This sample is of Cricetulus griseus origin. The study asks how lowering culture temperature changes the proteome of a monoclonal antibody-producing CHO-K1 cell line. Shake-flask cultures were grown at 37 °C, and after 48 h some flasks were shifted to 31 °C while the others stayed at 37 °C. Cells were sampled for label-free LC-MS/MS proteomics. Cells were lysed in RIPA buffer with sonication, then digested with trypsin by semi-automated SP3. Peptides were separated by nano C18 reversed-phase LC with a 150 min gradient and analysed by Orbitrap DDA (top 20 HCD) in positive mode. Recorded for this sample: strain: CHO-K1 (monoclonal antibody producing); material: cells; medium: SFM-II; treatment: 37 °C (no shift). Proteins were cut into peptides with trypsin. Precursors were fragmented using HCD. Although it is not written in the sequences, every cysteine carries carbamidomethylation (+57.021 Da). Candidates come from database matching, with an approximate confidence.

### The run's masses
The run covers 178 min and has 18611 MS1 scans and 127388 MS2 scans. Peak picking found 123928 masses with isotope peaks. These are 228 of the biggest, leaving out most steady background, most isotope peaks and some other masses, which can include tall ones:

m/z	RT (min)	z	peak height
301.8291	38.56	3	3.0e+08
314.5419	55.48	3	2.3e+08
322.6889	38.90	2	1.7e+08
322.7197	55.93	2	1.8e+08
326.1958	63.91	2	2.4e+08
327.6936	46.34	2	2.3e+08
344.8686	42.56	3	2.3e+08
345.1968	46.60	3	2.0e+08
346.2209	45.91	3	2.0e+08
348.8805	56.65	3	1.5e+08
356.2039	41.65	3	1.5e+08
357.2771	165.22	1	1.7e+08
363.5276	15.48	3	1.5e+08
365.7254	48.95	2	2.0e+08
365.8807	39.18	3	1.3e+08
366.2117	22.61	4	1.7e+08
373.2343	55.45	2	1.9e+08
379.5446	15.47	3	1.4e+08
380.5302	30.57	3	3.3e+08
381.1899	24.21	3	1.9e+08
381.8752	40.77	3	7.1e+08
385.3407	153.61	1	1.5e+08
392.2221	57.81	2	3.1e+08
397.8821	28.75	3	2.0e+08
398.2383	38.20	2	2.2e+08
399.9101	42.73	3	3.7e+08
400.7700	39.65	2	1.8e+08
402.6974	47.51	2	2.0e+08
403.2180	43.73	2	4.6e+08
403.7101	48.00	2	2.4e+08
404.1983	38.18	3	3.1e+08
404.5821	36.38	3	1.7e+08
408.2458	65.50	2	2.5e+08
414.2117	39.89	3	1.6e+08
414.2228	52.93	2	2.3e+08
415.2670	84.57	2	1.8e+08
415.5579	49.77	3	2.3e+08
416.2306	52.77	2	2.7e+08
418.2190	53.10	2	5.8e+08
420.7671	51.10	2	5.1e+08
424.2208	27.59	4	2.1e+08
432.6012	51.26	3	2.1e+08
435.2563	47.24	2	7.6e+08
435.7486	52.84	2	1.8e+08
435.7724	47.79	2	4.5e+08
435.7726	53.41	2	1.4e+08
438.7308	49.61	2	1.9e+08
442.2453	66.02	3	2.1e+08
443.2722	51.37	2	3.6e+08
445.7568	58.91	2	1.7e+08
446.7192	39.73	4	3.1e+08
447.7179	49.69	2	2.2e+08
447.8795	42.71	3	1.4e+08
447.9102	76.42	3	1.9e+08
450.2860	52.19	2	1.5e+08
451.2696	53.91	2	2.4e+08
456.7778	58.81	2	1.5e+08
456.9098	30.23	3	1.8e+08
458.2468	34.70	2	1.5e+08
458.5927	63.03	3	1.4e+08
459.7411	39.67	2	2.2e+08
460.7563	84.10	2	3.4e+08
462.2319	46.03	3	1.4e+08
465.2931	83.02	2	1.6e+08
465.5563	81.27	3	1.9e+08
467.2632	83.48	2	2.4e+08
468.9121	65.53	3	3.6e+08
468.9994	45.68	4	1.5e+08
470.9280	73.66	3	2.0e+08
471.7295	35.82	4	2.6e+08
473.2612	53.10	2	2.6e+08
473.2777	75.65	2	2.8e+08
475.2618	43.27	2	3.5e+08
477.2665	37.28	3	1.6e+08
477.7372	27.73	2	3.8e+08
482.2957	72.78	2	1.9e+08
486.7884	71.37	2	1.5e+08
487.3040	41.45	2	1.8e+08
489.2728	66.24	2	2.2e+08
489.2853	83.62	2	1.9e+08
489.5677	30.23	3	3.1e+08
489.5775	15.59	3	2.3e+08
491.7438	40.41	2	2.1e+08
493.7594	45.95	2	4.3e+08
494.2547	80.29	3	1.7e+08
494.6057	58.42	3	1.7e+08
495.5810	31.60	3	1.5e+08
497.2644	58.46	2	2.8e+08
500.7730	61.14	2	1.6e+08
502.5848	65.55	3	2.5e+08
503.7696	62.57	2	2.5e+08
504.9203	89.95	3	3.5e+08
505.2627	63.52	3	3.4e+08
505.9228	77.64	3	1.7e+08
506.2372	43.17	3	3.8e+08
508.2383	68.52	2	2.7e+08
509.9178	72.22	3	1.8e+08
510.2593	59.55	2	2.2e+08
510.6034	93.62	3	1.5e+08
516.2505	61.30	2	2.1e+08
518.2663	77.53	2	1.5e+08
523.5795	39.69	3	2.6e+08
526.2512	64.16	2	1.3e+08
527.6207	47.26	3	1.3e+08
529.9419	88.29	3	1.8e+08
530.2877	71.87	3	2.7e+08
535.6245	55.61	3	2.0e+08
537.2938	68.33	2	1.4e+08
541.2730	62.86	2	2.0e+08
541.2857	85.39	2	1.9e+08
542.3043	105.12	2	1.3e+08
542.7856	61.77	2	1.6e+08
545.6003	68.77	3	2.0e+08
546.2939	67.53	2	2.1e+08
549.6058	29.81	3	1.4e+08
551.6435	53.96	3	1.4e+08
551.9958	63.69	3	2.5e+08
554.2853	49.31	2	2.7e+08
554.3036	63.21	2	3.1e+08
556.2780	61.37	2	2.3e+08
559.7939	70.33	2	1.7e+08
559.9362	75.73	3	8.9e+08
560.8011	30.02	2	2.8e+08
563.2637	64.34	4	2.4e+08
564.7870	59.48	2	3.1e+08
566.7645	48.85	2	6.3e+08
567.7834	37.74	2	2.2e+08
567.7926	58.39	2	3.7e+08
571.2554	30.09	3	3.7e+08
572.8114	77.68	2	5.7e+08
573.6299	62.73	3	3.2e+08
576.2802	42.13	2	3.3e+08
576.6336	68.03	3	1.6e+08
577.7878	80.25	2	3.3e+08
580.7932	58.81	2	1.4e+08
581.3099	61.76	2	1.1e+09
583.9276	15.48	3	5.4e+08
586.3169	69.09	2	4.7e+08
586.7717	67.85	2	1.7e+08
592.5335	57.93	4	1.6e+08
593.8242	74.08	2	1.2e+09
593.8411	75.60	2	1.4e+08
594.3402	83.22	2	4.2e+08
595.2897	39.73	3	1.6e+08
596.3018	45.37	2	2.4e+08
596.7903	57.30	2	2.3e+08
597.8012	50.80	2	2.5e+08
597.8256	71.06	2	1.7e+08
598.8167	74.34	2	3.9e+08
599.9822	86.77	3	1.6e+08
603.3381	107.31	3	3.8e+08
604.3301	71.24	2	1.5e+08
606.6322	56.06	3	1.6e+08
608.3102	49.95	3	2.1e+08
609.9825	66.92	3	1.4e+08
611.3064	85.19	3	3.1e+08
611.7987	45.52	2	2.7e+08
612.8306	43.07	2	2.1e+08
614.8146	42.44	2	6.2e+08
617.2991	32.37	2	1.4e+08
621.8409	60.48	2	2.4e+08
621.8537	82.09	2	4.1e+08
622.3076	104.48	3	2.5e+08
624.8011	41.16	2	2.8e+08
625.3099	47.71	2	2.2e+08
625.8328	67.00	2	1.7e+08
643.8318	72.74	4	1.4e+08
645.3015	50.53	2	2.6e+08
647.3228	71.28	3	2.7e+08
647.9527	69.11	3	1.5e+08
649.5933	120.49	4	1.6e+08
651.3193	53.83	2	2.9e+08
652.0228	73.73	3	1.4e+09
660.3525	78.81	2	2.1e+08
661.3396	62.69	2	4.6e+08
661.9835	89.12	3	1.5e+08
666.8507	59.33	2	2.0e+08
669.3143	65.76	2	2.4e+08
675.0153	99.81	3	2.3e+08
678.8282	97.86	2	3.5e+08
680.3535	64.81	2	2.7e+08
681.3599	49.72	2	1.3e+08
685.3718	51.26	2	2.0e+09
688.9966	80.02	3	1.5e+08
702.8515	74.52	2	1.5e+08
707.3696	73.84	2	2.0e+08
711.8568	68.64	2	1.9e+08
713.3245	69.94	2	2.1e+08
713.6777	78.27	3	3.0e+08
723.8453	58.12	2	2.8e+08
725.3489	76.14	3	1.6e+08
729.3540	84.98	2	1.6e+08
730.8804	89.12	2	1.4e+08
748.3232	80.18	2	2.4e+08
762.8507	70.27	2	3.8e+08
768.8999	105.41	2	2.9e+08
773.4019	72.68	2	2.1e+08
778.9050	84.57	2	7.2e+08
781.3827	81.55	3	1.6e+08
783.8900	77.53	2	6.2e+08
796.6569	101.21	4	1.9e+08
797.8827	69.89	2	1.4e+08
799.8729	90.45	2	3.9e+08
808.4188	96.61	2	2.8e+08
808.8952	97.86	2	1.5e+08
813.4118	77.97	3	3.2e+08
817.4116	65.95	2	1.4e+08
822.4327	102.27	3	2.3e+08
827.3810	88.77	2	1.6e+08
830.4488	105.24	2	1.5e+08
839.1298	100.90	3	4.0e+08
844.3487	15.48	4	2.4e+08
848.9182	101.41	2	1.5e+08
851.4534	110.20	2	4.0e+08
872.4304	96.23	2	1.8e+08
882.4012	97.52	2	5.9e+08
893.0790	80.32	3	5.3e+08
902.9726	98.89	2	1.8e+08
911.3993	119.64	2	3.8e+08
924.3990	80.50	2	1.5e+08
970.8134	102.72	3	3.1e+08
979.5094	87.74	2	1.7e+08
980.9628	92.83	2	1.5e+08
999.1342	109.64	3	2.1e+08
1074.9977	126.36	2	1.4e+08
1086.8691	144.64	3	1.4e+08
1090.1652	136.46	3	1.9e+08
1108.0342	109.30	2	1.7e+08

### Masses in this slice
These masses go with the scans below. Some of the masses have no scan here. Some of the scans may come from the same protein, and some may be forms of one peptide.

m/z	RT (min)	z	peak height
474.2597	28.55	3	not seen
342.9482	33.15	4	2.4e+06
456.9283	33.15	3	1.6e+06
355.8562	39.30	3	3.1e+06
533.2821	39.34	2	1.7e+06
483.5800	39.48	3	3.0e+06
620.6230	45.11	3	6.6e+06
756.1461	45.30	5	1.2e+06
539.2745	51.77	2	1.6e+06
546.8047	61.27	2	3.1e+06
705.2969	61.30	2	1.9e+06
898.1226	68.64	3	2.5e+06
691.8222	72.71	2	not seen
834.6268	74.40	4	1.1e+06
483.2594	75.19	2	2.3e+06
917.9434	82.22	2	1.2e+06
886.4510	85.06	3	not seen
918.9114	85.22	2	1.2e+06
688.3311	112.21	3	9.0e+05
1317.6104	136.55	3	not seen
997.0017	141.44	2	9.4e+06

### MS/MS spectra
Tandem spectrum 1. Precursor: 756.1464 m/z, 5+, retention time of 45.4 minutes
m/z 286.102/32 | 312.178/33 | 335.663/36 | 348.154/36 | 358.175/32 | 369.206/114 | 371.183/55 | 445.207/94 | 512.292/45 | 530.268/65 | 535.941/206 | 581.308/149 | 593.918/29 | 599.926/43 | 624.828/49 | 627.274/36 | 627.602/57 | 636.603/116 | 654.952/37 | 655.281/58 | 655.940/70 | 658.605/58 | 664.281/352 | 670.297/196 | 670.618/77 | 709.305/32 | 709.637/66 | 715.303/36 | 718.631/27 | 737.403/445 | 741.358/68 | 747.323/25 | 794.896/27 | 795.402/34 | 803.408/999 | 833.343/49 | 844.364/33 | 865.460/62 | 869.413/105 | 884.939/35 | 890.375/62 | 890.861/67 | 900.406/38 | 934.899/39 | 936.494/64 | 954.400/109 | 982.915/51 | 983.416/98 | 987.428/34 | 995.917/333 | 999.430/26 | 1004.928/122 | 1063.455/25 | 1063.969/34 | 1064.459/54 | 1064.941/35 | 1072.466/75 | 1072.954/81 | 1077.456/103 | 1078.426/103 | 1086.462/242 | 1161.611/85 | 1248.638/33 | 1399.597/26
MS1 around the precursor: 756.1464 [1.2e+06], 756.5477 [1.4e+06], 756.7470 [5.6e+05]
Fragment ions: y2 (312.178); y4 (512.292); y6 (737.403); y6++ (369.206); y7 (865.460); y8 (936.494); y10 (1161.611); y10++ (581.308); y11 (1248.638); y11++ (624.828); y14++ (803.408); y14+++ (535.941); y15++ (884.939); b8 (900.406); b9 (987.428); b13 (1399.597); b15++ (833.343); b16++ (890.375); b16+++ (593.918); b17++ (954.400); b17+++ (636.603); b18++ (1004.928); b18+++ (670.297); b19++ (1086.462); y14-NH3++ (794.896); b3-H2O (286.102); b18-H2O++ (995.917); b19-H2O++ (1077.456); internal-PYS (348.154); internal-YPP (358.175); internal-PPYS (445.207); y14-NH3++ iso1 (795.402)
Peptide call: SSEPVREDSSGMHHENQTYPPYSPQAQPQSIHR (confidence 90%)

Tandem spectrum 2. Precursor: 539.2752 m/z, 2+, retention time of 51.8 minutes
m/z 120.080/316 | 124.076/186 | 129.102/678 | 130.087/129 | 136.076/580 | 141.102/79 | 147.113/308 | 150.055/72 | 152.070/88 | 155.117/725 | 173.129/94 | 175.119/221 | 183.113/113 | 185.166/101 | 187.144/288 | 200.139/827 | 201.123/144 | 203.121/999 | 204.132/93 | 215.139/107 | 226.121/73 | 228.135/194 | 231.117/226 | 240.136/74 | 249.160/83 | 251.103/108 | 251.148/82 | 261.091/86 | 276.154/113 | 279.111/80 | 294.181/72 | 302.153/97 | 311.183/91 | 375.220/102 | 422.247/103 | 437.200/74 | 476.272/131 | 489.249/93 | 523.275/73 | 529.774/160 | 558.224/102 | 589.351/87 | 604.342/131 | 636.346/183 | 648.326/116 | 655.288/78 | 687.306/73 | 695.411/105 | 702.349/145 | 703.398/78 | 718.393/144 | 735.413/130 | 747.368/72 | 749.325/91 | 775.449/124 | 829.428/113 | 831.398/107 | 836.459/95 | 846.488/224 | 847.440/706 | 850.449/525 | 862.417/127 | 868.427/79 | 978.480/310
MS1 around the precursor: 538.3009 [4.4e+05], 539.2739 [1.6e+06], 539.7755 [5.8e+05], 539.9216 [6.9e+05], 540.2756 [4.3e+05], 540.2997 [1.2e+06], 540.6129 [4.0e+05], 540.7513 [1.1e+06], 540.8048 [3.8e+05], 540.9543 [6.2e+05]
Fragment ions: y1 (147.113); y2 (276.154); y3 (375.220); y4 (476.272); y5 (589.351); y6 (718.393); y7 (847.440); y8 (978.480); b2 (231.117); y1-H2O (129.102); y1-NH3 (130.087); y7-H2O (829.428); a2 (203.121)
Peptide call: VMEEITVEK (confidence 99%)

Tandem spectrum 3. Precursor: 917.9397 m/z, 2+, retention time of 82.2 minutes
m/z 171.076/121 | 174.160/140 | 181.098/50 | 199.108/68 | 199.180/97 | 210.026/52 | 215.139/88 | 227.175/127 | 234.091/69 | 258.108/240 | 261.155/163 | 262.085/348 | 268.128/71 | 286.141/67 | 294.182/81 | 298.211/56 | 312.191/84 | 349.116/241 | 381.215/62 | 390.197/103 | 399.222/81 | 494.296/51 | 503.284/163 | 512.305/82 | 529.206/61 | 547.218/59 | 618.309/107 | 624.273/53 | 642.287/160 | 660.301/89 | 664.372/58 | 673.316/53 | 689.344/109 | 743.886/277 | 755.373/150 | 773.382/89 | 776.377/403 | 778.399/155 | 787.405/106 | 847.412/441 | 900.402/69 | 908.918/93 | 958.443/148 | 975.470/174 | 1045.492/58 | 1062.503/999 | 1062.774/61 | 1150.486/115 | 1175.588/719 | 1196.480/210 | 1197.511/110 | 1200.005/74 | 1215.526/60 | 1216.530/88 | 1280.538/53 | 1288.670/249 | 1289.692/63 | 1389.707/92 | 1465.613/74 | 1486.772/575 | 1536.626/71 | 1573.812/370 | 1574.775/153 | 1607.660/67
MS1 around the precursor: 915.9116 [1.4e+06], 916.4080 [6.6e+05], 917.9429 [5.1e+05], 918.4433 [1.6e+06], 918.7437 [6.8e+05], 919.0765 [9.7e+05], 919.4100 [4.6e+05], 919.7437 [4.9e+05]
Fragment ions: y2 (261.155); y3 (390.197); y4 (503.284); y5 (618.309); y6 (689.344); y7 (776.377); y8 (847.412); y9 (975.470); y10 (1062.503); y11 (1175.588); y12 (1288.670); y13 (1389.707); y14 (1486.772); y14++ (743.886); y15 (1573.812); y15++ (787.405); b2 (262.085); b3 (349.116); b5 (547.218); b6 (660.301); b7 (773.382); y9-NH3 (958.443); y15-H2O++ (778.399); b5-H2O (529.206); b6-H2O (642.287); b7-H2O (755.373); a2 (234.091); internal-PT-H2O (181.098); internal-PT (199.108); internal-LL-CO (199.180); internal-TL (215.139); internal-LL (227.175); internal-SPT-H2O (268.128); internal-SPT (286.141); internal-PTL-H2O (294.182); internal-PTL (312.191); internal-SPTL (399.222); internal-PTLLS (512.305)
Peptide call: TCSPTLLSQASADLENK (confidence 99%)

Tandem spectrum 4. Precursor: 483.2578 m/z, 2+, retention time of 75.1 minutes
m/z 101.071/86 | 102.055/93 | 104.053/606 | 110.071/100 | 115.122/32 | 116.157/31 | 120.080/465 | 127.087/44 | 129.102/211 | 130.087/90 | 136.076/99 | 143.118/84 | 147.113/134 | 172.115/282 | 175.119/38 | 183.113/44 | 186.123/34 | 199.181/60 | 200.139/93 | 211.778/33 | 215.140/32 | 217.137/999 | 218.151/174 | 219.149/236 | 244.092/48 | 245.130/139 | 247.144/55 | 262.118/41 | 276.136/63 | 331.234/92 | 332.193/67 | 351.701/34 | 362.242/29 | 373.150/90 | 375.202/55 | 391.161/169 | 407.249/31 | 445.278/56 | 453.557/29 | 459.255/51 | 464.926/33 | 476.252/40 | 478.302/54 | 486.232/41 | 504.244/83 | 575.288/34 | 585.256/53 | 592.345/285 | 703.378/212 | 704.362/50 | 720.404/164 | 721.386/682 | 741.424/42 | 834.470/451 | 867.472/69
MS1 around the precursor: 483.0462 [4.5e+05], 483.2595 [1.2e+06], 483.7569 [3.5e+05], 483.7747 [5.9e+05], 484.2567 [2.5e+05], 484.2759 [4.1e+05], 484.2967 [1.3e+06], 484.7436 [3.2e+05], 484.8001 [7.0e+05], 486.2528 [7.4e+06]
Fragment ions: y1 (147.113); y2 (218.151); y3 (331.234); y4 (478.302); y5 (592.345); y6 (721.386); y7 (834.470); b2 (245.130); y1-H2O (129.102); y1-NH3 (130.087); y2-H2O (200.139); y6-H2O (703.378); y6-NH3 (704.362); a2 (217.137); internal-EN (244.092); internal-NF (262.118); internal-ENF-H2O (373.150); internal-ENF (391.161); internal-LENF (504.244); imm(E) (102.055); imm(M) (104.053); imm(F) (120.080)
Peptide call: MLENFLAK (confidence 99%)
Probably co-isolated: VFQFLNAK (2+), giving b2 (247.144); y3 (332.193); b3 (375.202); y4 (445.278); y6 (720.404); y7 (867.472)

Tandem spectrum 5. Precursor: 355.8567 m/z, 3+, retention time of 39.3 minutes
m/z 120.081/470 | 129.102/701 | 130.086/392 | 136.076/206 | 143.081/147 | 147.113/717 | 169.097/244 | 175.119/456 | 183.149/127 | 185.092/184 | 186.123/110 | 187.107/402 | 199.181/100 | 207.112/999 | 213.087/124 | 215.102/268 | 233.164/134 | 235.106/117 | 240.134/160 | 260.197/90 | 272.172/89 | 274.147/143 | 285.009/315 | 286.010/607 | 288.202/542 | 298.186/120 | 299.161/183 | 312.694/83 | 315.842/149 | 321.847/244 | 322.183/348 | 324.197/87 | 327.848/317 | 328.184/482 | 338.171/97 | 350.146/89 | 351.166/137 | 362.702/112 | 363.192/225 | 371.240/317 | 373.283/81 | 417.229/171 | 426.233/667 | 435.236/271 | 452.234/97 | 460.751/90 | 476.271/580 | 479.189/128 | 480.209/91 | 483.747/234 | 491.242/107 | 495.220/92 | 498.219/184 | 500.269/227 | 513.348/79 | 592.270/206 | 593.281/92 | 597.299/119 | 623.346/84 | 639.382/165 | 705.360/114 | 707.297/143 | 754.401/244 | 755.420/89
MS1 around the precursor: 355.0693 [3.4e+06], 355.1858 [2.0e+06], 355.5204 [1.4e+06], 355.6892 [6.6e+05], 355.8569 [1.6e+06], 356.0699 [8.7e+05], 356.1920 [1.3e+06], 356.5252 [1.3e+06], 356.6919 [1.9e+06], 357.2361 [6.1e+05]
Fragment ions: y1 (147.113); y2 (260.197); y3 (373.283); y5 (639.382); y6 (754.401); y7++ (426.233); y8++ (483.747); b2 (215.102); y1-H2O (129.102); y1-NH3 (130.086); y7-H2O++ (417.229); a2 (187.107); internal-PDH (350.146); internal-PDHE (479.189); internal-DHEL (495.220); internal-PDHEL (592.270); internal-PDHELI (705.360)
Peptide call: VDPDHELIK (confidence 99%)

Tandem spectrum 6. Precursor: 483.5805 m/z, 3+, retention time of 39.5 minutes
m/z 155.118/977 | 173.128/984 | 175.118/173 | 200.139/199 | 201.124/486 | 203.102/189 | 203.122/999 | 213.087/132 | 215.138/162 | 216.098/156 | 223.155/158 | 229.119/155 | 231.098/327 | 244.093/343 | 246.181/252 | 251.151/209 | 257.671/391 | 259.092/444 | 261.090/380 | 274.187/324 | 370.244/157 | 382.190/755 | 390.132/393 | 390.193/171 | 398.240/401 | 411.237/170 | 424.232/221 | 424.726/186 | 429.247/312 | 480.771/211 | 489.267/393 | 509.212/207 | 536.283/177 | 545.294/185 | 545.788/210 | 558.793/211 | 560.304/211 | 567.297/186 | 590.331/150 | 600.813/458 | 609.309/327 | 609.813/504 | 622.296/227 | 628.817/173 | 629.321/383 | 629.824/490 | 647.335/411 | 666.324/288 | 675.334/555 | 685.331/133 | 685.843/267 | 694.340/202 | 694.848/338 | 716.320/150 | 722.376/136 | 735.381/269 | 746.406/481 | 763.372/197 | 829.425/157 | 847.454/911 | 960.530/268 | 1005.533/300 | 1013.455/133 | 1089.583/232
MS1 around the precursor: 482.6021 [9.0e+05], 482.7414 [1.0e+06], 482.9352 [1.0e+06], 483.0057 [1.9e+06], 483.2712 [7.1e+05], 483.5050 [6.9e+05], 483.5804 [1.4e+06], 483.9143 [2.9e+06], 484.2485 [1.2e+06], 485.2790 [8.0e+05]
Compared with scan 2, the neutral mass is about 371.18 Da heavier. Moved by the same mass: that scan's y2 to 647.335 (y5 here), y3 to 746.406 (y6 here), y4 to 847.454 (y7 here), y5 to 960.530 (y8 here), y6 to 1089.583 (y9 here).
Fragment ions: y3 (390.193); y5 (647.335); y6 (746.406); y7 (847.454); y7++ (424.232); y8 (960.530); y8++ (480.771); y9 (1089.583); y9++ (545.294); y10++ (609.813); y11++ (675.334); y5-H2O (629.321); y9-H2O++ (536.283); y10-H2O++ (600.813); y11-H2O++ (666.324); b6-H2O (685.331); a2 (203.122); internal-MEE (390.132)
Peptide call: VMEEITVEKNEK (confidence 99%)

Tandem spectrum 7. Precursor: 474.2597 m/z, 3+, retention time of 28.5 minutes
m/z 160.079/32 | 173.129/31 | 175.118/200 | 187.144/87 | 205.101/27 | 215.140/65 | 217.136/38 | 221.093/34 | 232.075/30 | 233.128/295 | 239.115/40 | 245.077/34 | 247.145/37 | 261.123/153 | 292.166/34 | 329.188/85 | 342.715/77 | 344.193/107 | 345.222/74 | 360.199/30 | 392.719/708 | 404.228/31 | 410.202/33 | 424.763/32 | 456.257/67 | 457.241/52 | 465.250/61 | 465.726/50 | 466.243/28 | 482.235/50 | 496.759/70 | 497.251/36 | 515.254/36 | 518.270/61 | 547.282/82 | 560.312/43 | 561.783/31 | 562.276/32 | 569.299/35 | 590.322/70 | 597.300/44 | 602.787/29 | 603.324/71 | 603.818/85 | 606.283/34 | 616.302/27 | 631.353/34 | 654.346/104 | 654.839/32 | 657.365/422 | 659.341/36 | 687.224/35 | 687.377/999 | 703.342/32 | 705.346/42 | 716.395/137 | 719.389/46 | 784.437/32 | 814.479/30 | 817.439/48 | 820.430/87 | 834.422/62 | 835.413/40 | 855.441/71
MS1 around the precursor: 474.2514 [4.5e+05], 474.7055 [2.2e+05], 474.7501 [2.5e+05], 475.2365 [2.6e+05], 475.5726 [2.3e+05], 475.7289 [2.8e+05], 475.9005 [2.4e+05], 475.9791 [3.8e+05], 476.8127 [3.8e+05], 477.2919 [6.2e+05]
Fragment ions: y1 (175.118); y4 (404.228); y5 (518.270); y6 (631.353); y8 (855.441); y9++ (496.759); y10++ (547.282); y11++ (603.818); y12++ (654.346); b2 (215.140); y3-H2O (329.188); a2 (187.144)
Peptide call: LTLTHSHINGATR (confidence 99%)

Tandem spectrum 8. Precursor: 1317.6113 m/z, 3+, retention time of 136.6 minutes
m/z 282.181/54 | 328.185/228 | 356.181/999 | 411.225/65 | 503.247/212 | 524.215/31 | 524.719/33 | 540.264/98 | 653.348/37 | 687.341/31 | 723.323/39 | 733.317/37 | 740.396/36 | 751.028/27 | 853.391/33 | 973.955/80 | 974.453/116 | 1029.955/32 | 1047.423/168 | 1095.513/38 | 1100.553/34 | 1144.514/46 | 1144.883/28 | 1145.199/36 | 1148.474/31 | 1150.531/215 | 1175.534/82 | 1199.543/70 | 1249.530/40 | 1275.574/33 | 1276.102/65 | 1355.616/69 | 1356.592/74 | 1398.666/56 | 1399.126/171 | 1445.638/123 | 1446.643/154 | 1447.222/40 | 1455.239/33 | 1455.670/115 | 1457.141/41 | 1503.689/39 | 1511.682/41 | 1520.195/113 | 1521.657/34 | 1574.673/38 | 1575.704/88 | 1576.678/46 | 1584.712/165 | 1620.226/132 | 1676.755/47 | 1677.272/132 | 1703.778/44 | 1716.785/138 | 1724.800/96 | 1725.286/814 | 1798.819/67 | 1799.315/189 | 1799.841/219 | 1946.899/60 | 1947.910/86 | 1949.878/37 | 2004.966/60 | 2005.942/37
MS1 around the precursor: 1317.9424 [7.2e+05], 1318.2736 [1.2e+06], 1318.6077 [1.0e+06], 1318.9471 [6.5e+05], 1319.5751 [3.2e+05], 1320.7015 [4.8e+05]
Fragment ions: y5 (733.317); y8 (1047.423); y8++ (524.215); y9 (1148.474); y10 (1249.530); y12 (1445.638); y12++ (723.323); y13 (1574.673); y16 (1946.899); y16++ (973.955); y29++ (1724.800); b3 (356.181); b4 (503.247); y17-NH3++ (1029.955); y24-NH3++ (1446.643); y26-NH3++ (1575.704); b31-H2O++ (1799.841); a3 (328.185); internal-PLA (282.181); internal-PLAE (411.225); internal-PLAEE (540.264); internal-PLAEEL (653.348); y8++ iso1 (524.719); y16++ iso1 (974.453); y16 iso1 (1947.910)
Peptide call: (+42.01)-AELFPLAEELSCSICLEPFKEPVTTPCGHNFCR (confidence 90%)

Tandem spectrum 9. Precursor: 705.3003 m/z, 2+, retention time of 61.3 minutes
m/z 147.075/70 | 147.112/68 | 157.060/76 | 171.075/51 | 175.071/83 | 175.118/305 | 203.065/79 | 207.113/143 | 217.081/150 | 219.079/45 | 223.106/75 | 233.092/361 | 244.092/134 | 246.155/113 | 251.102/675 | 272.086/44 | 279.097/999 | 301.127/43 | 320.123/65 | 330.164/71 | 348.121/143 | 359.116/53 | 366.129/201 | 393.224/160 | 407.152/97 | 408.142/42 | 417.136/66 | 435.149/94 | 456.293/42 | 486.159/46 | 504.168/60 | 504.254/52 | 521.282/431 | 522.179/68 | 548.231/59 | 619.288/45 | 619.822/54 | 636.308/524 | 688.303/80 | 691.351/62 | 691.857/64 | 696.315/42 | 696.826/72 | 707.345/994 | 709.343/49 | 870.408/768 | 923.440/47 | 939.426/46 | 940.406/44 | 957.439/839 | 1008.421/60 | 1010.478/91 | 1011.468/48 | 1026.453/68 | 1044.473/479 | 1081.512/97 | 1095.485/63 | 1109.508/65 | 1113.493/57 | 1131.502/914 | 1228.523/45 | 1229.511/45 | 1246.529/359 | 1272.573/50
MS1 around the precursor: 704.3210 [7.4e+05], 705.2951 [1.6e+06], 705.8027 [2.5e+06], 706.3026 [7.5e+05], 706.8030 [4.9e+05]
Fragment ions: y1 (175.118); y2 (246.155); y3 (393.224); y4 (521.282); y5 (636.308); y6 (707.345); y7 (870.408); y8 (957.439); y9 (1044.473); y10 (1131.502); y11 (1246.529); b2 (279.097); b3 (366.129); y4-NH3 (504.254); y8-H2O (939.426); y8-NH3 (940.406); y9-H2O (1026.453); y10-H2O (1113.493); y11-H2O (1228.523); y11-NH3 (1229.511); b3-H2O (348.121); b4-H2O (435.149); b5-H2O (522.179); a2 (251.102); internal-SS-CO (147.075); internal-SS-H2O (157.060); internal-SS (175.071); internal-DS (203.065); internal-DQ (244.092)
Peptide call: YDSSSYADQFAR (confidence 99%)

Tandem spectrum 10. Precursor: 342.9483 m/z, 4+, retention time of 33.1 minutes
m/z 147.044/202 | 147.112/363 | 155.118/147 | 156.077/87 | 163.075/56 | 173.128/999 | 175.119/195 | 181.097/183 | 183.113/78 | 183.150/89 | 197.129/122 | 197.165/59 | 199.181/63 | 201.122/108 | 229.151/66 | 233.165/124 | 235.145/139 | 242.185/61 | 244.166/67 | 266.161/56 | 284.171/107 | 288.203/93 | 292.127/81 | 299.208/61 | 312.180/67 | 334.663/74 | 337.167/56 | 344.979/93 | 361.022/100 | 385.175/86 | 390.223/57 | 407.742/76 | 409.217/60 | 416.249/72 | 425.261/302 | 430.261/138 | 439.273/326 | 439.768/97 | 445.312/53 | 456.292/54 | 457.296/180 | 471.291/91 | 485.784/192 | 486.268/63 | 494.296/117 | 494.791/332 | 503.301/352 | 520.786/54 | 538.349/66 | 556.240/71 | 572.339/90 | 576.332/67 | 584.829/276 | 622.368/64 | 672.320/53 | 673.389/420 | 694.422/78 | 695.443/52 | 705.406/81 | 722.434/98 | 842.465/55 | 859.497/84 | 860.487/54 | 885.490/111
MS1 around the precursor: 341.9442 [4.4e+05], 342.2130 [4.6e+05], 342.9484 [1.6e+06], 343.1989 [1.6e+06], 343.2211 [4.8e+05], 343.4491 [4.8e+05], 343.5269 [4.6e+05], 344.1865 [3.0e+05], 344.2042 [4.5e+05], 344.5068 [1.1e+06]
Fragment ions: y1 (147.112); y2 (284.171); y5 (622.368); y7++ (439.273); y8++ (503.301); y9++ (584.829); y9+++ (390.223); b2 (201.122); y2-H2O (266.161); y8-NH3++ (494.791); b2-H2O (183.113); a2 (173.128)
Peptide call: TVYQVRPQLHK (confidence 99%)

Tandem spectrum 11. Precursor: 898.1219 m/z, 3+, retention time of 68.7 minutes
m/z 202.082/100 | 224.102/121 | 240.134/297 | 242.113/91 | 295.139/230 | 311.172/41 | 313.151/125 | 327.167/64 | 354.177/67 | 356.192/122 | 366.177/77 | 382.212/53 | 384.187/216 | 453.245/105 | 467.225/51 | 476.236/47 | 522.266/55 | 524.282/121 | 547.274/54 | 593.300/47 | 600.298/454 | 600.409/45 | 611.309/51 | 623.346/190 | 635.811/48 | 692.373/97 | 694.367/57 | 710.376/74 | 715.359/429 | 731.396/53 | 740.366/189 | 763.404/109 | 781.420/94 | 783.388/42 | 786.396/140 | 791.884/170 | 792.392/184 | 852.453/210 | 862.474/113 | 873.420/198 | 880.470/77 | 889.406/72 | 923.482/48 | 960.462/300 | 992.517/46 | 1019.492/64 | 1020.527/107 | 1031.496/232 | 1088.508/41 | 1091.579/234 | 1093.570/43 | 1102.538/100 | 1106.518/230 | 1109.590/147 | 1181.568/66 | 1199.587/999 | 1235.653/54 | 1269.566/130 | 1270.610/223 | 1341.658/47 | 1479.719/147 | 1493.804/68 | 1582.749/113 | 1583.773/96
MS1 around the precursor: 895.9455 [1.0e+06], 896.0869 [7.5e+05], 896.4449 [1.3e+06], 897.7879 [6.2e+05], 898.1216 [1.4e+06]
Fragment ions: none
Peptide call: no confident match

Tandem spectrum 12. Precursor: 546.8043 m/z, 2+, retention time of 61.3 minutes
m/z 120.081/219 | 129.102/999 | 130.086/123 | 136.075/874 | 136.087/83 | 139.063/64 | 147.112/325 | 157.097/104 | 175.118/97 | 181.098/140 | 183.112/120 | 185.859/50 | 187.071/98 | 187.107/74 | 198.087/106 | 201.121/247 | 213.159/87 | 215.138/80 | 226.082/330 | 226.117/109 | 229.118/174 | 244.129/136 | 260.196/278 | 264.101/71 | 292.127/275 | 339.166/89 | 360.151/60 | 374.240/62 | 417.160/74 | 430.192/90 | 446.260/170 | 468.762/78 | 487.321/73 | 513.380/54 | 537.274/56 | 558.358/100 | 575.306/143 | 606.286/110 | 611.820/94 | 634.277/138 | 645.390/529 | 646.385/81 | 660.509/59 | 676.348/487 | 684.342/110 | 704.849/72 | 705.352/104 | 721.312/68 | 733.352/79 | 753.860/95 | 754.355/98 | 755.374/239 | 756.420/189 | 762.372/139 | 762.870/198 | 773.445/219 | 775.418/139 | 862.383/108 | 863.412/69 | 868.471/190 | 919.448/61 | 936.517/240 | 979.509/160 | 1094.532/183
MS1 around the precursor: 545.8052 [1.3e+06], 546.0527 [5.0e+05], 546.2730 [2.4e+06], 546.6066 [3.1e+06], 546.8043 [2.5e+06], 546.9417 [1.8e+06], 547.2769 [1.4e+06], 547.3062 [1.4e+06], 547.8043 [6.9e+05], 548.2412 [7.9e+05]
Fragment ions: y1 (147.112); y2 (260.196); y3 (374.240); y4 (487.321); y5 (558.358); y6 (645.390); y7 (773.445); y8 (936.517); y8++ (468.762); b2 (157.097); b6 (606.286); y1-NH3 (130.086); y7-NH3 (756.420); a2 (129.102); internal-YQ (292.127); imm(Y) (136.075)
Peptide call: GVYQSALNLK (confidence 99%)
Probably co-isolated: IDADKDGFVTEGELK (3+), giving b2 (229.118); y4 (446.260); y6 (676.348); y7 (775.418); y9 (979.509); y10 (1094.532)

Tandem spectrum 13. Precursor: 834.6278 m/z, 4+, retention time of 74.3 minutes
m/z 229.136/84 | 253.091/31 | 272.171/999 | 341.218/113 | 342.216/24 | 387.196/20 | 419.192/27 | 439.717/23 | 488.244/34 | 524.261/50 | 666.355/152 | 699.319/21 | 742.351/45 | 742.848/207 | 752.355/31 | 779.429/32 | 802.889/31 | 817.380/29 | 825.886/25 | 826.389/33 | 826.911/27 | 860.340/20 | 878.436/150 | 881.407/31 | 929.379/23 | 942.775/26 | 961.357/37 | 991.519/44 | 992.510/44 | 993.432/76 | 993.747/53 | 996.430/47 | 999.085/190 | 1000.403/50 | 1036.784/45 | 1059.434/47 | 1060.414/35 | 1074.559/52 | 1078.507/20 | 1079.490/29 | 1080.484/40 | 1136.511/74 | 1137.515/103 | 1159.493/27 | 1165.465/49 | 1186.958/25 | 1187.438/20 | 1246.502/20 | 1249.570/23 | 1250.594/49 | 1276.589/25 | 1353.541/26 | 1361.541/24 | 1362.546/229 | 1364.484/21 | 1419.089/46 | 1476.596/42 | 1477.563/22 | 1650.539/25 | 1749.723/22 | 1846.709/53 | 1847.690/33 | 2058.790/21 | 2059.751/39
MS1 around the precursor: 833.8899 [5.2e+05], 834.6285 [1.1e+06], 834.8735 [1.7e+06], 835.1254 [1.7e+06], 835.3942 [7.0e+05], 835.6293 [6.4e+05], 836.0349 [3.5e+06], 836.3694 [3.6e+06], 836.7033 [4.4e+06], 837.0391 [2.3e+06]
Fragment ions: y2 (272.171); y3 (387.196); y4 (524.261); y6 (752.355); y7 (881.407); y8 (996.430); y9 (1159.493); y11 (1361.541); y12 (1476.596); y14++ (860.340); y16++ (961.357); y18++ (1059.434); y20++ (1165.465); y26+++ (999.085); y27+++ (1036.784); y28+++ (1079.490); b3 (341.218); b20-NH3++ (1080.484); internal-HD (253.091); internal-PISRPD (666.355)
Peptide call: VQIPISRPDPDPVSDNEDDSYDEEVHDPR (confidence 99%)

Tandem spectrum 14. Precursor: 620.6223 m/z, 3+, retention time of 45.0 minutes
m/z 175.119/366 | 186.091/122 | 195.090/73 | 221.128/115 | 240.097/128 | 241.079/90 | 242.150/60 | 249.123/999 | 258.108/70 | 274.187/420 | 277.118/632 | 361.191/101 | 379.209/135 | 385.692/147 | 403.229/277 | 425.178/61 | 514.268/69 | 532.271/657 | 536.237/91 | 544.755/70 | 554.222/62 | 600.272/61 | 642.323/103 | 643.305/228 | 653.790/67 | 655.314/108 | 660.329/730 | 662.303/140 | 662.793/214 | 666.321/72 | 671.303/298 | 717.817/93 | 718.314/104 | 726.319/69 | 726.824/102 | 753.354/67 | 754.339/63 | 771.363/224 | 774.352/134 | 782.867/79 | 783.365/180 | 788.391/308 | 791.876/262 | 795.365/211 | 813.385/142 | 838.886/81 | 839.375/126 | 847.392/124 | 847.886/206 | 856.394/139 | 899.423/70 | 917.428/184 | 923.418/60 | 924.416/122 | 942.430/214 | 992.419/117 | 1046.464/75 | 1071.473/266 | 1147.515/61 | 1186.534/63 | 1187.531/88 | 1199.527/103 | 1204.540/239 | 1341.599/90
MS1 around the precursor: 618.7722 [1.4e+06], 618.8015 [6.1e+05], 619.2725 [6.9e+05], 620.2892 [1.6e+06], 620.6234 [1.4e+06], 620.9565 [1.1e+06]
Fragment ions: none
Peptide call: unknown

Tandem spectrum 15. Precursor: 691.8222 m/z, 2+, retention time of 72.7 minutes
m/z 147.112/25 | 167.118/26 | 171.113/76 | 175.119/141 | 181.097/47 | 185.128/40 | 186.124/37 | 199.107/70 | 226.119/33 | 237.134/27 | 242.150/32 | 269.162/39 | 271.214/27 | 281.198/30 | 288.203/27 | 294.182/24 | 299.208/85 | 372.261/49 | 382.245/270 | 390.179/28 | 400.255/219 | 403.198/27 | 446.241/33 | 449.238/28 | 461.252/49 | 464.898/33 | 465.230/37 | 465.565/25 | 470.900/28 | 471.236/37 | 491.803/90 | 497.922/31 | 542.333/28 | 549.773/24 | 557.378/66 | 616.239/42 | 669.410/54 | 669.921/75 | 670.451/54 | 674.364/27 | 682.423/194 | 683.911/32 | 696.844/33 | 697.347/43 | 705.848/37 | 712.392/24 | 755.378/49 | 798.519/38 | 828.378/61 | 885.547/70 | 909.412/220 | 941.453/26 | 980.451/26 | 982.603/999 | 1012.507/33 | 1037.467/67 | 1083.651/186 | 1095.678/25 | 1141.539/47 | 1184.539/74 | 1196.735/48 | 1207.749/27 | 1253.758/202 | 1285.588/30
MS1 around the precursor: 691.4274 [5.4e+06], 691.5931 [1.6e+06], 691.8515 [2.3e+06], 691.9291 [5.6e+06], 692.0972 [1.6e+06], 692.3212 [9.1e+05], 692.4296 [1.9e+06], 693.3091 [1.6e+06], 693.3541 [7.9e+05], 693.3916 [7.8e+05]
Fragment ions: y1 (147.112); y2 (294.182); y8 (909.412); y9 (980.451); y10 (1037.467); y11 (1184.539); y12 (1285.588); b2 (199.107); b4 (403.198); b2-H2O (181.097); a2 (171.113)
Peptide call: PTFGAPGQSMDFK (confidence 90%)

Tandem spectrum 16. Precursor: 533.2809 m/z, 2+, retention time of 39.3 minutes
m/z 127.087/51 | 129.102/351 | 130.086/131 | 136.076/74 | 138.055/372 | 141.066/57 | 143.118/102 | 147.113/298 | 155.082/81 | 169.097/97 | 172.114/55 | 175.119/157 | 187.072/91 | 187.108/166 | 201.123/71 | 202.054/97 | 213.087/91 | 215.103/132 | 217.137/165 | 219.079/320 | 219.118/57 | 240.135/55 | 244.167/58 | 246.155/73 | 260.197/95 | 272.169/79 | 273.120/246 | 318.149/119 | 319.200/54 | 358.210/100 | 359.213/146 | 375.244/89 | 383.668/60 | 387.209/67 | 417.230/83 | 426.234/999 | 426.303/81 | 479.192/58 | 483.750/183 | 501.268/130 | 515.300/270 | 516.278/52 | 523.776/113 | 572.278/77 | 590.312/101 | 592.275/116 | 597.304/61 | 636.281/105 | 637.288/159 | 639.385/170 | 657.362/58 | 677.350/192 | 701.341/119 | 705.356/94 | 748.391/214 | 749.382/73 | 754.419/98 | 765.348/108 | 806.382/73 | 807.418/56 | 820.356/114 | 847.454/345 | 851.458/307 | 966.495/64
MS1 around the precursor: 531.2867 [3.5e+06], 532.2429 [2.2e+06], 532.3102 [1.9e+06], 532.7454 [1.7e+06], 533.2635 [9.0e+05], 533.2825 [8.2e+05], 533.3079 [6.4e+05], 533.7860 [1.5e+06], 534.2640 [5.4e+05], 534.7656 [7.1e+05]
Same neutral mass as scan 5, in a different charge state and at about the same time. The peaks in common include that scan's b2, y1, y2, y5, y6, y7++ and y8++.
Fragment ions: y1 (147.113); y2 (260.197); y5 (639.385); y6 (754.419); y7 (851.458); y7++ (426.234); y8 (966.495); y8++ (483.750); b2 (215.103); b7 (806.382); y1-H2O (129.102); y1-NH3 (130.086); y7-H2O++ (417.230); a2 (187.108); internal-PDHE (479.192); internal-PDHEL (592.275); internal-PDHELI (705.356)
Peptide call: VDPDHELIK (confidence 99%)

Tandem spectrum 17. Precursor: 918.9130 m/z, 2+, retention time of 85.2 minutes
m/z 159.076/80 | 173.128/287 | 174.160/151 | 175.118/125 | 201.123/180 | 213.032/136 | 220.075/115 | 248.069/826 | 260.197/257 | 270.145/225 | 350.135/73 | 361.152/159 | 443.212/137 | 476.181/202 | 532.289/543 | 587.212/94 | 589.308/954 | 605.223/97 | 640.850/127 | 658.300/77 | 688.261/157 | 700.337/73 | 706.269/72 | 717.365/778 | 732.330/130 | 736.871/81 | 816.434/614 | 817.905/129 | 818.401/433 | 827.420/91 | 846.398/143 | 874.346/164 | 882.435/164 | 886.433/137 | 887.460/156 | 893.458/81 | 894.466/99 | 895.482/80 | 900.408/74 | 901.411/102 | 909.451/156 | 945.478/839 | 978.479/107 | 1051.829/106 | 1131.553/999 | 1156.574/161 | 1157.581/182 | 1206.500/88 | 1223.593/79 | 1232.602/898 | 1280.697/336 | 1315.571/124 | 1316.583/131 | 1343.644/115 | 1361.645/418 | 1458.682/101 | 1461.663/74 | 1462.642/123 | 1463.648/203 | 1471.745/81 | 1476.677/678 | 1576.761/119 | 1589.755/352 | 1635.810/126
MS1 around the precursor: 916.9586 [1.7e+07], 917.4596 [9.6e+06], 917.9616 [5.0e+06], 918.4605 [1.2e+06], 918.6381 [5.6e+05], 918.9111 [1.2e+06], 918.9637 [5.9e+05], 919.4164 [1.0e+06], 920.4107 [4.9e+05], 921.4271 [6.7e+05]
Fragment ions: y1 (175.118); y4 (532.289); y5 (589.308); y6 (717.365); y7 (816.434); y8 (945.478); y9 (1131.553); y10 (1232.602); y11 (1361.645); y12 (1476.677); y13 (1589.755); b2 (248.069); b3 (361.152); b4 (476.181); b5 (605.223); b6 (706.269); y6-NH3 (700.337); y11-H2O (1343.644); b5-H2O (587.212); b6-H2O (688.261); a2 (220.075)
Peptide call: SCLDETWEVQGPPYR (confidence 99%)

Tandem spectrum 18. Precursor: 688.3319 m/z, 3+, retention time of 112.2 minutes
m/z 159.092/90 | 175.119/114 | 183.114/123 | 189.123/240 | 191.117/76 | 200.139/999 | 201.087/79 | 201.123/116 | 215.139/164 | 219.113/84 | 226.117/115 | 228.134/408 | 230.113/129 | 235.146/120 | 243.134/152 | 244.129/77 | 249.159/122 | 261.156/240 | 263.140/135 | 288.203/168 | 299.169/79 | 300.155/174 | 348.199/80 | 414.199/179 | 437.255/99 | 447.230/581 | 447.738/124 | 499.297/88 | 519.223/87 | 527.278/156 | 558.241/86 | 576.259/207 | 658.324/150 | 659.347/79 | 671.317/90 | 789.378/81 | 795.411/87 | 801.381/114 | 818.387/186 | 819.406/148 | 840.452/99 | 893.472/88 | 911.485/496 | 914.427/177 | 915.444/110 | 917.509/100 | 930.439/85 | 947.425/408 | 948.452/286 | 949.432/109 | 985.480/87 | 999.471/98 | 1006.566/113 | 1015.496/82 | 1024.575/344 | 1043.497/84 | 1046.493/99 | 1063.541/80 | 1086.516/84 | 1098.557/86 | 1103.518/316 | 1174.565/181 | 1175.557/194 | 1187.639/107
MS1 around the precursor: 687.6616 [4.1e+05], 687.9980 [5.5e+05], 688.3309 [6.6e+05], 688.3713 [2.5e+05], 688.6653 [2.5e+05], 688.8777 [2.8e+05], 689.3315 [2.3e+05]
Fragment ions: y2 (261.156); y5 (576.259); y7 (818.387); y8 (947.425); y9 (1046.493); y10 (1103.518); y11 (1174.565); b2 (228.134); b3 (299.169); b4 (414.199); b5 (527.278); b6 (658.324); b10 (1015.496); y2-NH3 (244.129); y5-H2O (558.241); y10-NH3 (1086.516); a2 (200.139); internal-IAD (300.155)
Peptide call: NIADLMTQAGVEELEGENK selected as M+2 (confidence 99%)

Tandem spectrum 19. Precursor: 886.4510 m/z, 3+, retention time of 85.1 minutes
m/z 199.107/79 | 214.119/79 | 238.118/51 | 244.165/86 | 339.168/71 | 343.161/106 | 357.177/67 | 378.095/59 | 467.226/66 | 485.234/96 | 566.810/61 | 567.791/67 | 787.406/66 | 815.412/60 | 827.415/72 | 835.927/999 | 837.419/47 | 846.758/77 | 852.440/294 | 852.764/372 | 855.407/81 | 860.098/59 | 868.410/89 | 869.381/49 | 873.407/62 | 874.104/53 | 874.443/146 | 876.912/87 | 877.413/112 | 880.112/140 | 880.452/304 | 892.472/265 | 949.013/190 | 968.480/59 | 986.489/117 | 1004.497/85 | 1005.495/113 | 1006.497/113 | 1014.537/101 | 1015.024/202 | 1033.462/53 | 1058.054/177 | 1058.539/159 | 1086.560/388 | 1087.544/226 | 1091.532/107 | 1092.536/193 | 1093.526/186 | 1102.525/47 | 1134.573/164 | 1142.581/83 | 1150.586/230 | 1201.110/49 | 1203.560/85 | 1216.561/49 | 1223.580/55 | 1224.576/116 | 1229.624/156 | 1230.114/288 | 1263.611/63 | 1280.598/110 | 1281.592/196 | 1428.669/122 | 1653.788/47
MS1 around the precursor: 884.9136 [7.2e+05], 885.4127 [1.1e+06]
Fragment ions: y9++ (566.810); y14++ (787.406); y15++ (835.927); y16++ (892.472); y17++ (949.013); y18++ (1014.537); y19++ (1058.054); y20++ (1086.560); y21++ (1150.586); y22++ (1201.110); y23++ (1229.624); y24+++ (852.440); b2 (199.107); b4 (357.177); b5 (485.234); b9 (873.407); b10 (986.489); y15-NH3++ (827.415); b3-H2O (238.118); b4-H2O (339.168); b5-H2O (467.226); b9-H2O (855.407); b10-H2O (968.480); precursor-H2O+++ (880.112); precursor-NH3+++ (880.452)
Peptide call: TPGTQGSMLLPGTGPEYIERPEVAR selected as M+1 (confidence 90%)

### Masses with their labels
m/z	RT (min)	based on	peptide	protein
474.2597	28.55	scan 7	LTLTHSHINGATR	Trim25
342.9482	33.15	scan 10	TVYQVRPQLHK	Trim25
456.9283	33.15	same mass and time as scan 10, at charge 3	TVYQVRPQLHK	Trim25
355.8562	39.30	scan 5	VDPDHELIK	Trim25
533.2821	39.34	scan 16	VDPDHELIK	Trim25
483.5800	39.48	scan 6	VMEEITVEKNEK	Tjp1
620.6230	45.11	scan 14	not assigned	-
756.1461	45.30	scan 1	SSEPVREDSSGMHHENQTYPPYSPQAQPQSIHR	Tjp1
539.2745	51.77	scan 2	VMEEITVEK	Tjp1
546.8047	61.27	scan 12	GVYQSALNLK	Trim25
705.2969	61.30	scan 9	YDSSSYADQFAR	Tjp1
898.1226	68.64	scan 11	not assigned	-
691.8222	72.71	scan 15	PTFGAPGQSMDFK	Trim25
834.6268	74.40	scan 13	VQIPISRPDPDPVSDNEDDSYDEEVHDPR	Tjp1
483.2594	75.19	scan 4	MLENFLAK	Trim25
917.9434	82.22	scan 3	TCSPTLLSQASADLENK	Trim25
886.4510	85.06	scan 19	TPGTQGSMLLPGTGPEYIERPEVAR selected as M+1	Arhgef18
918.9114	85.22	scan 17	SCLDETWEVQGPPYR	Trim25
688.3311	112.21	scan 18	NIADLMTQAGVEELEGENK selected as M+2	Heat shock factor-binding protein 1 (G3GRY7)
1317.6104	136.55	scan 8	(+42.01)-AELFPLAEELSCSICLEPFKEPVTTPCGHNFCR	Trim25
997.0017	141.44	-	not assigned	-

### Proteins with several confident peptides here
- Scans 1, 2, 6, 9 and 13: 5 peptides of Zona occludens protein 1 (Tjp1, A0A9J7JLA0). These scans cover residues 112-140, 366-377, 877-909 and 1061-1072 of its 1766 residues.
- Scans 3, 4, 5, 7, 8, 10, 12, 15, 16 and 17: 9 peptides of E3 ubiquitin/ISG15 ligase TRIM25 (Trim25, A0A8C2M594). These scans cover residues 2-49, 55-65, 181-197, 202-214, 323-341, 408-420 and 444-451 of its 635 residues.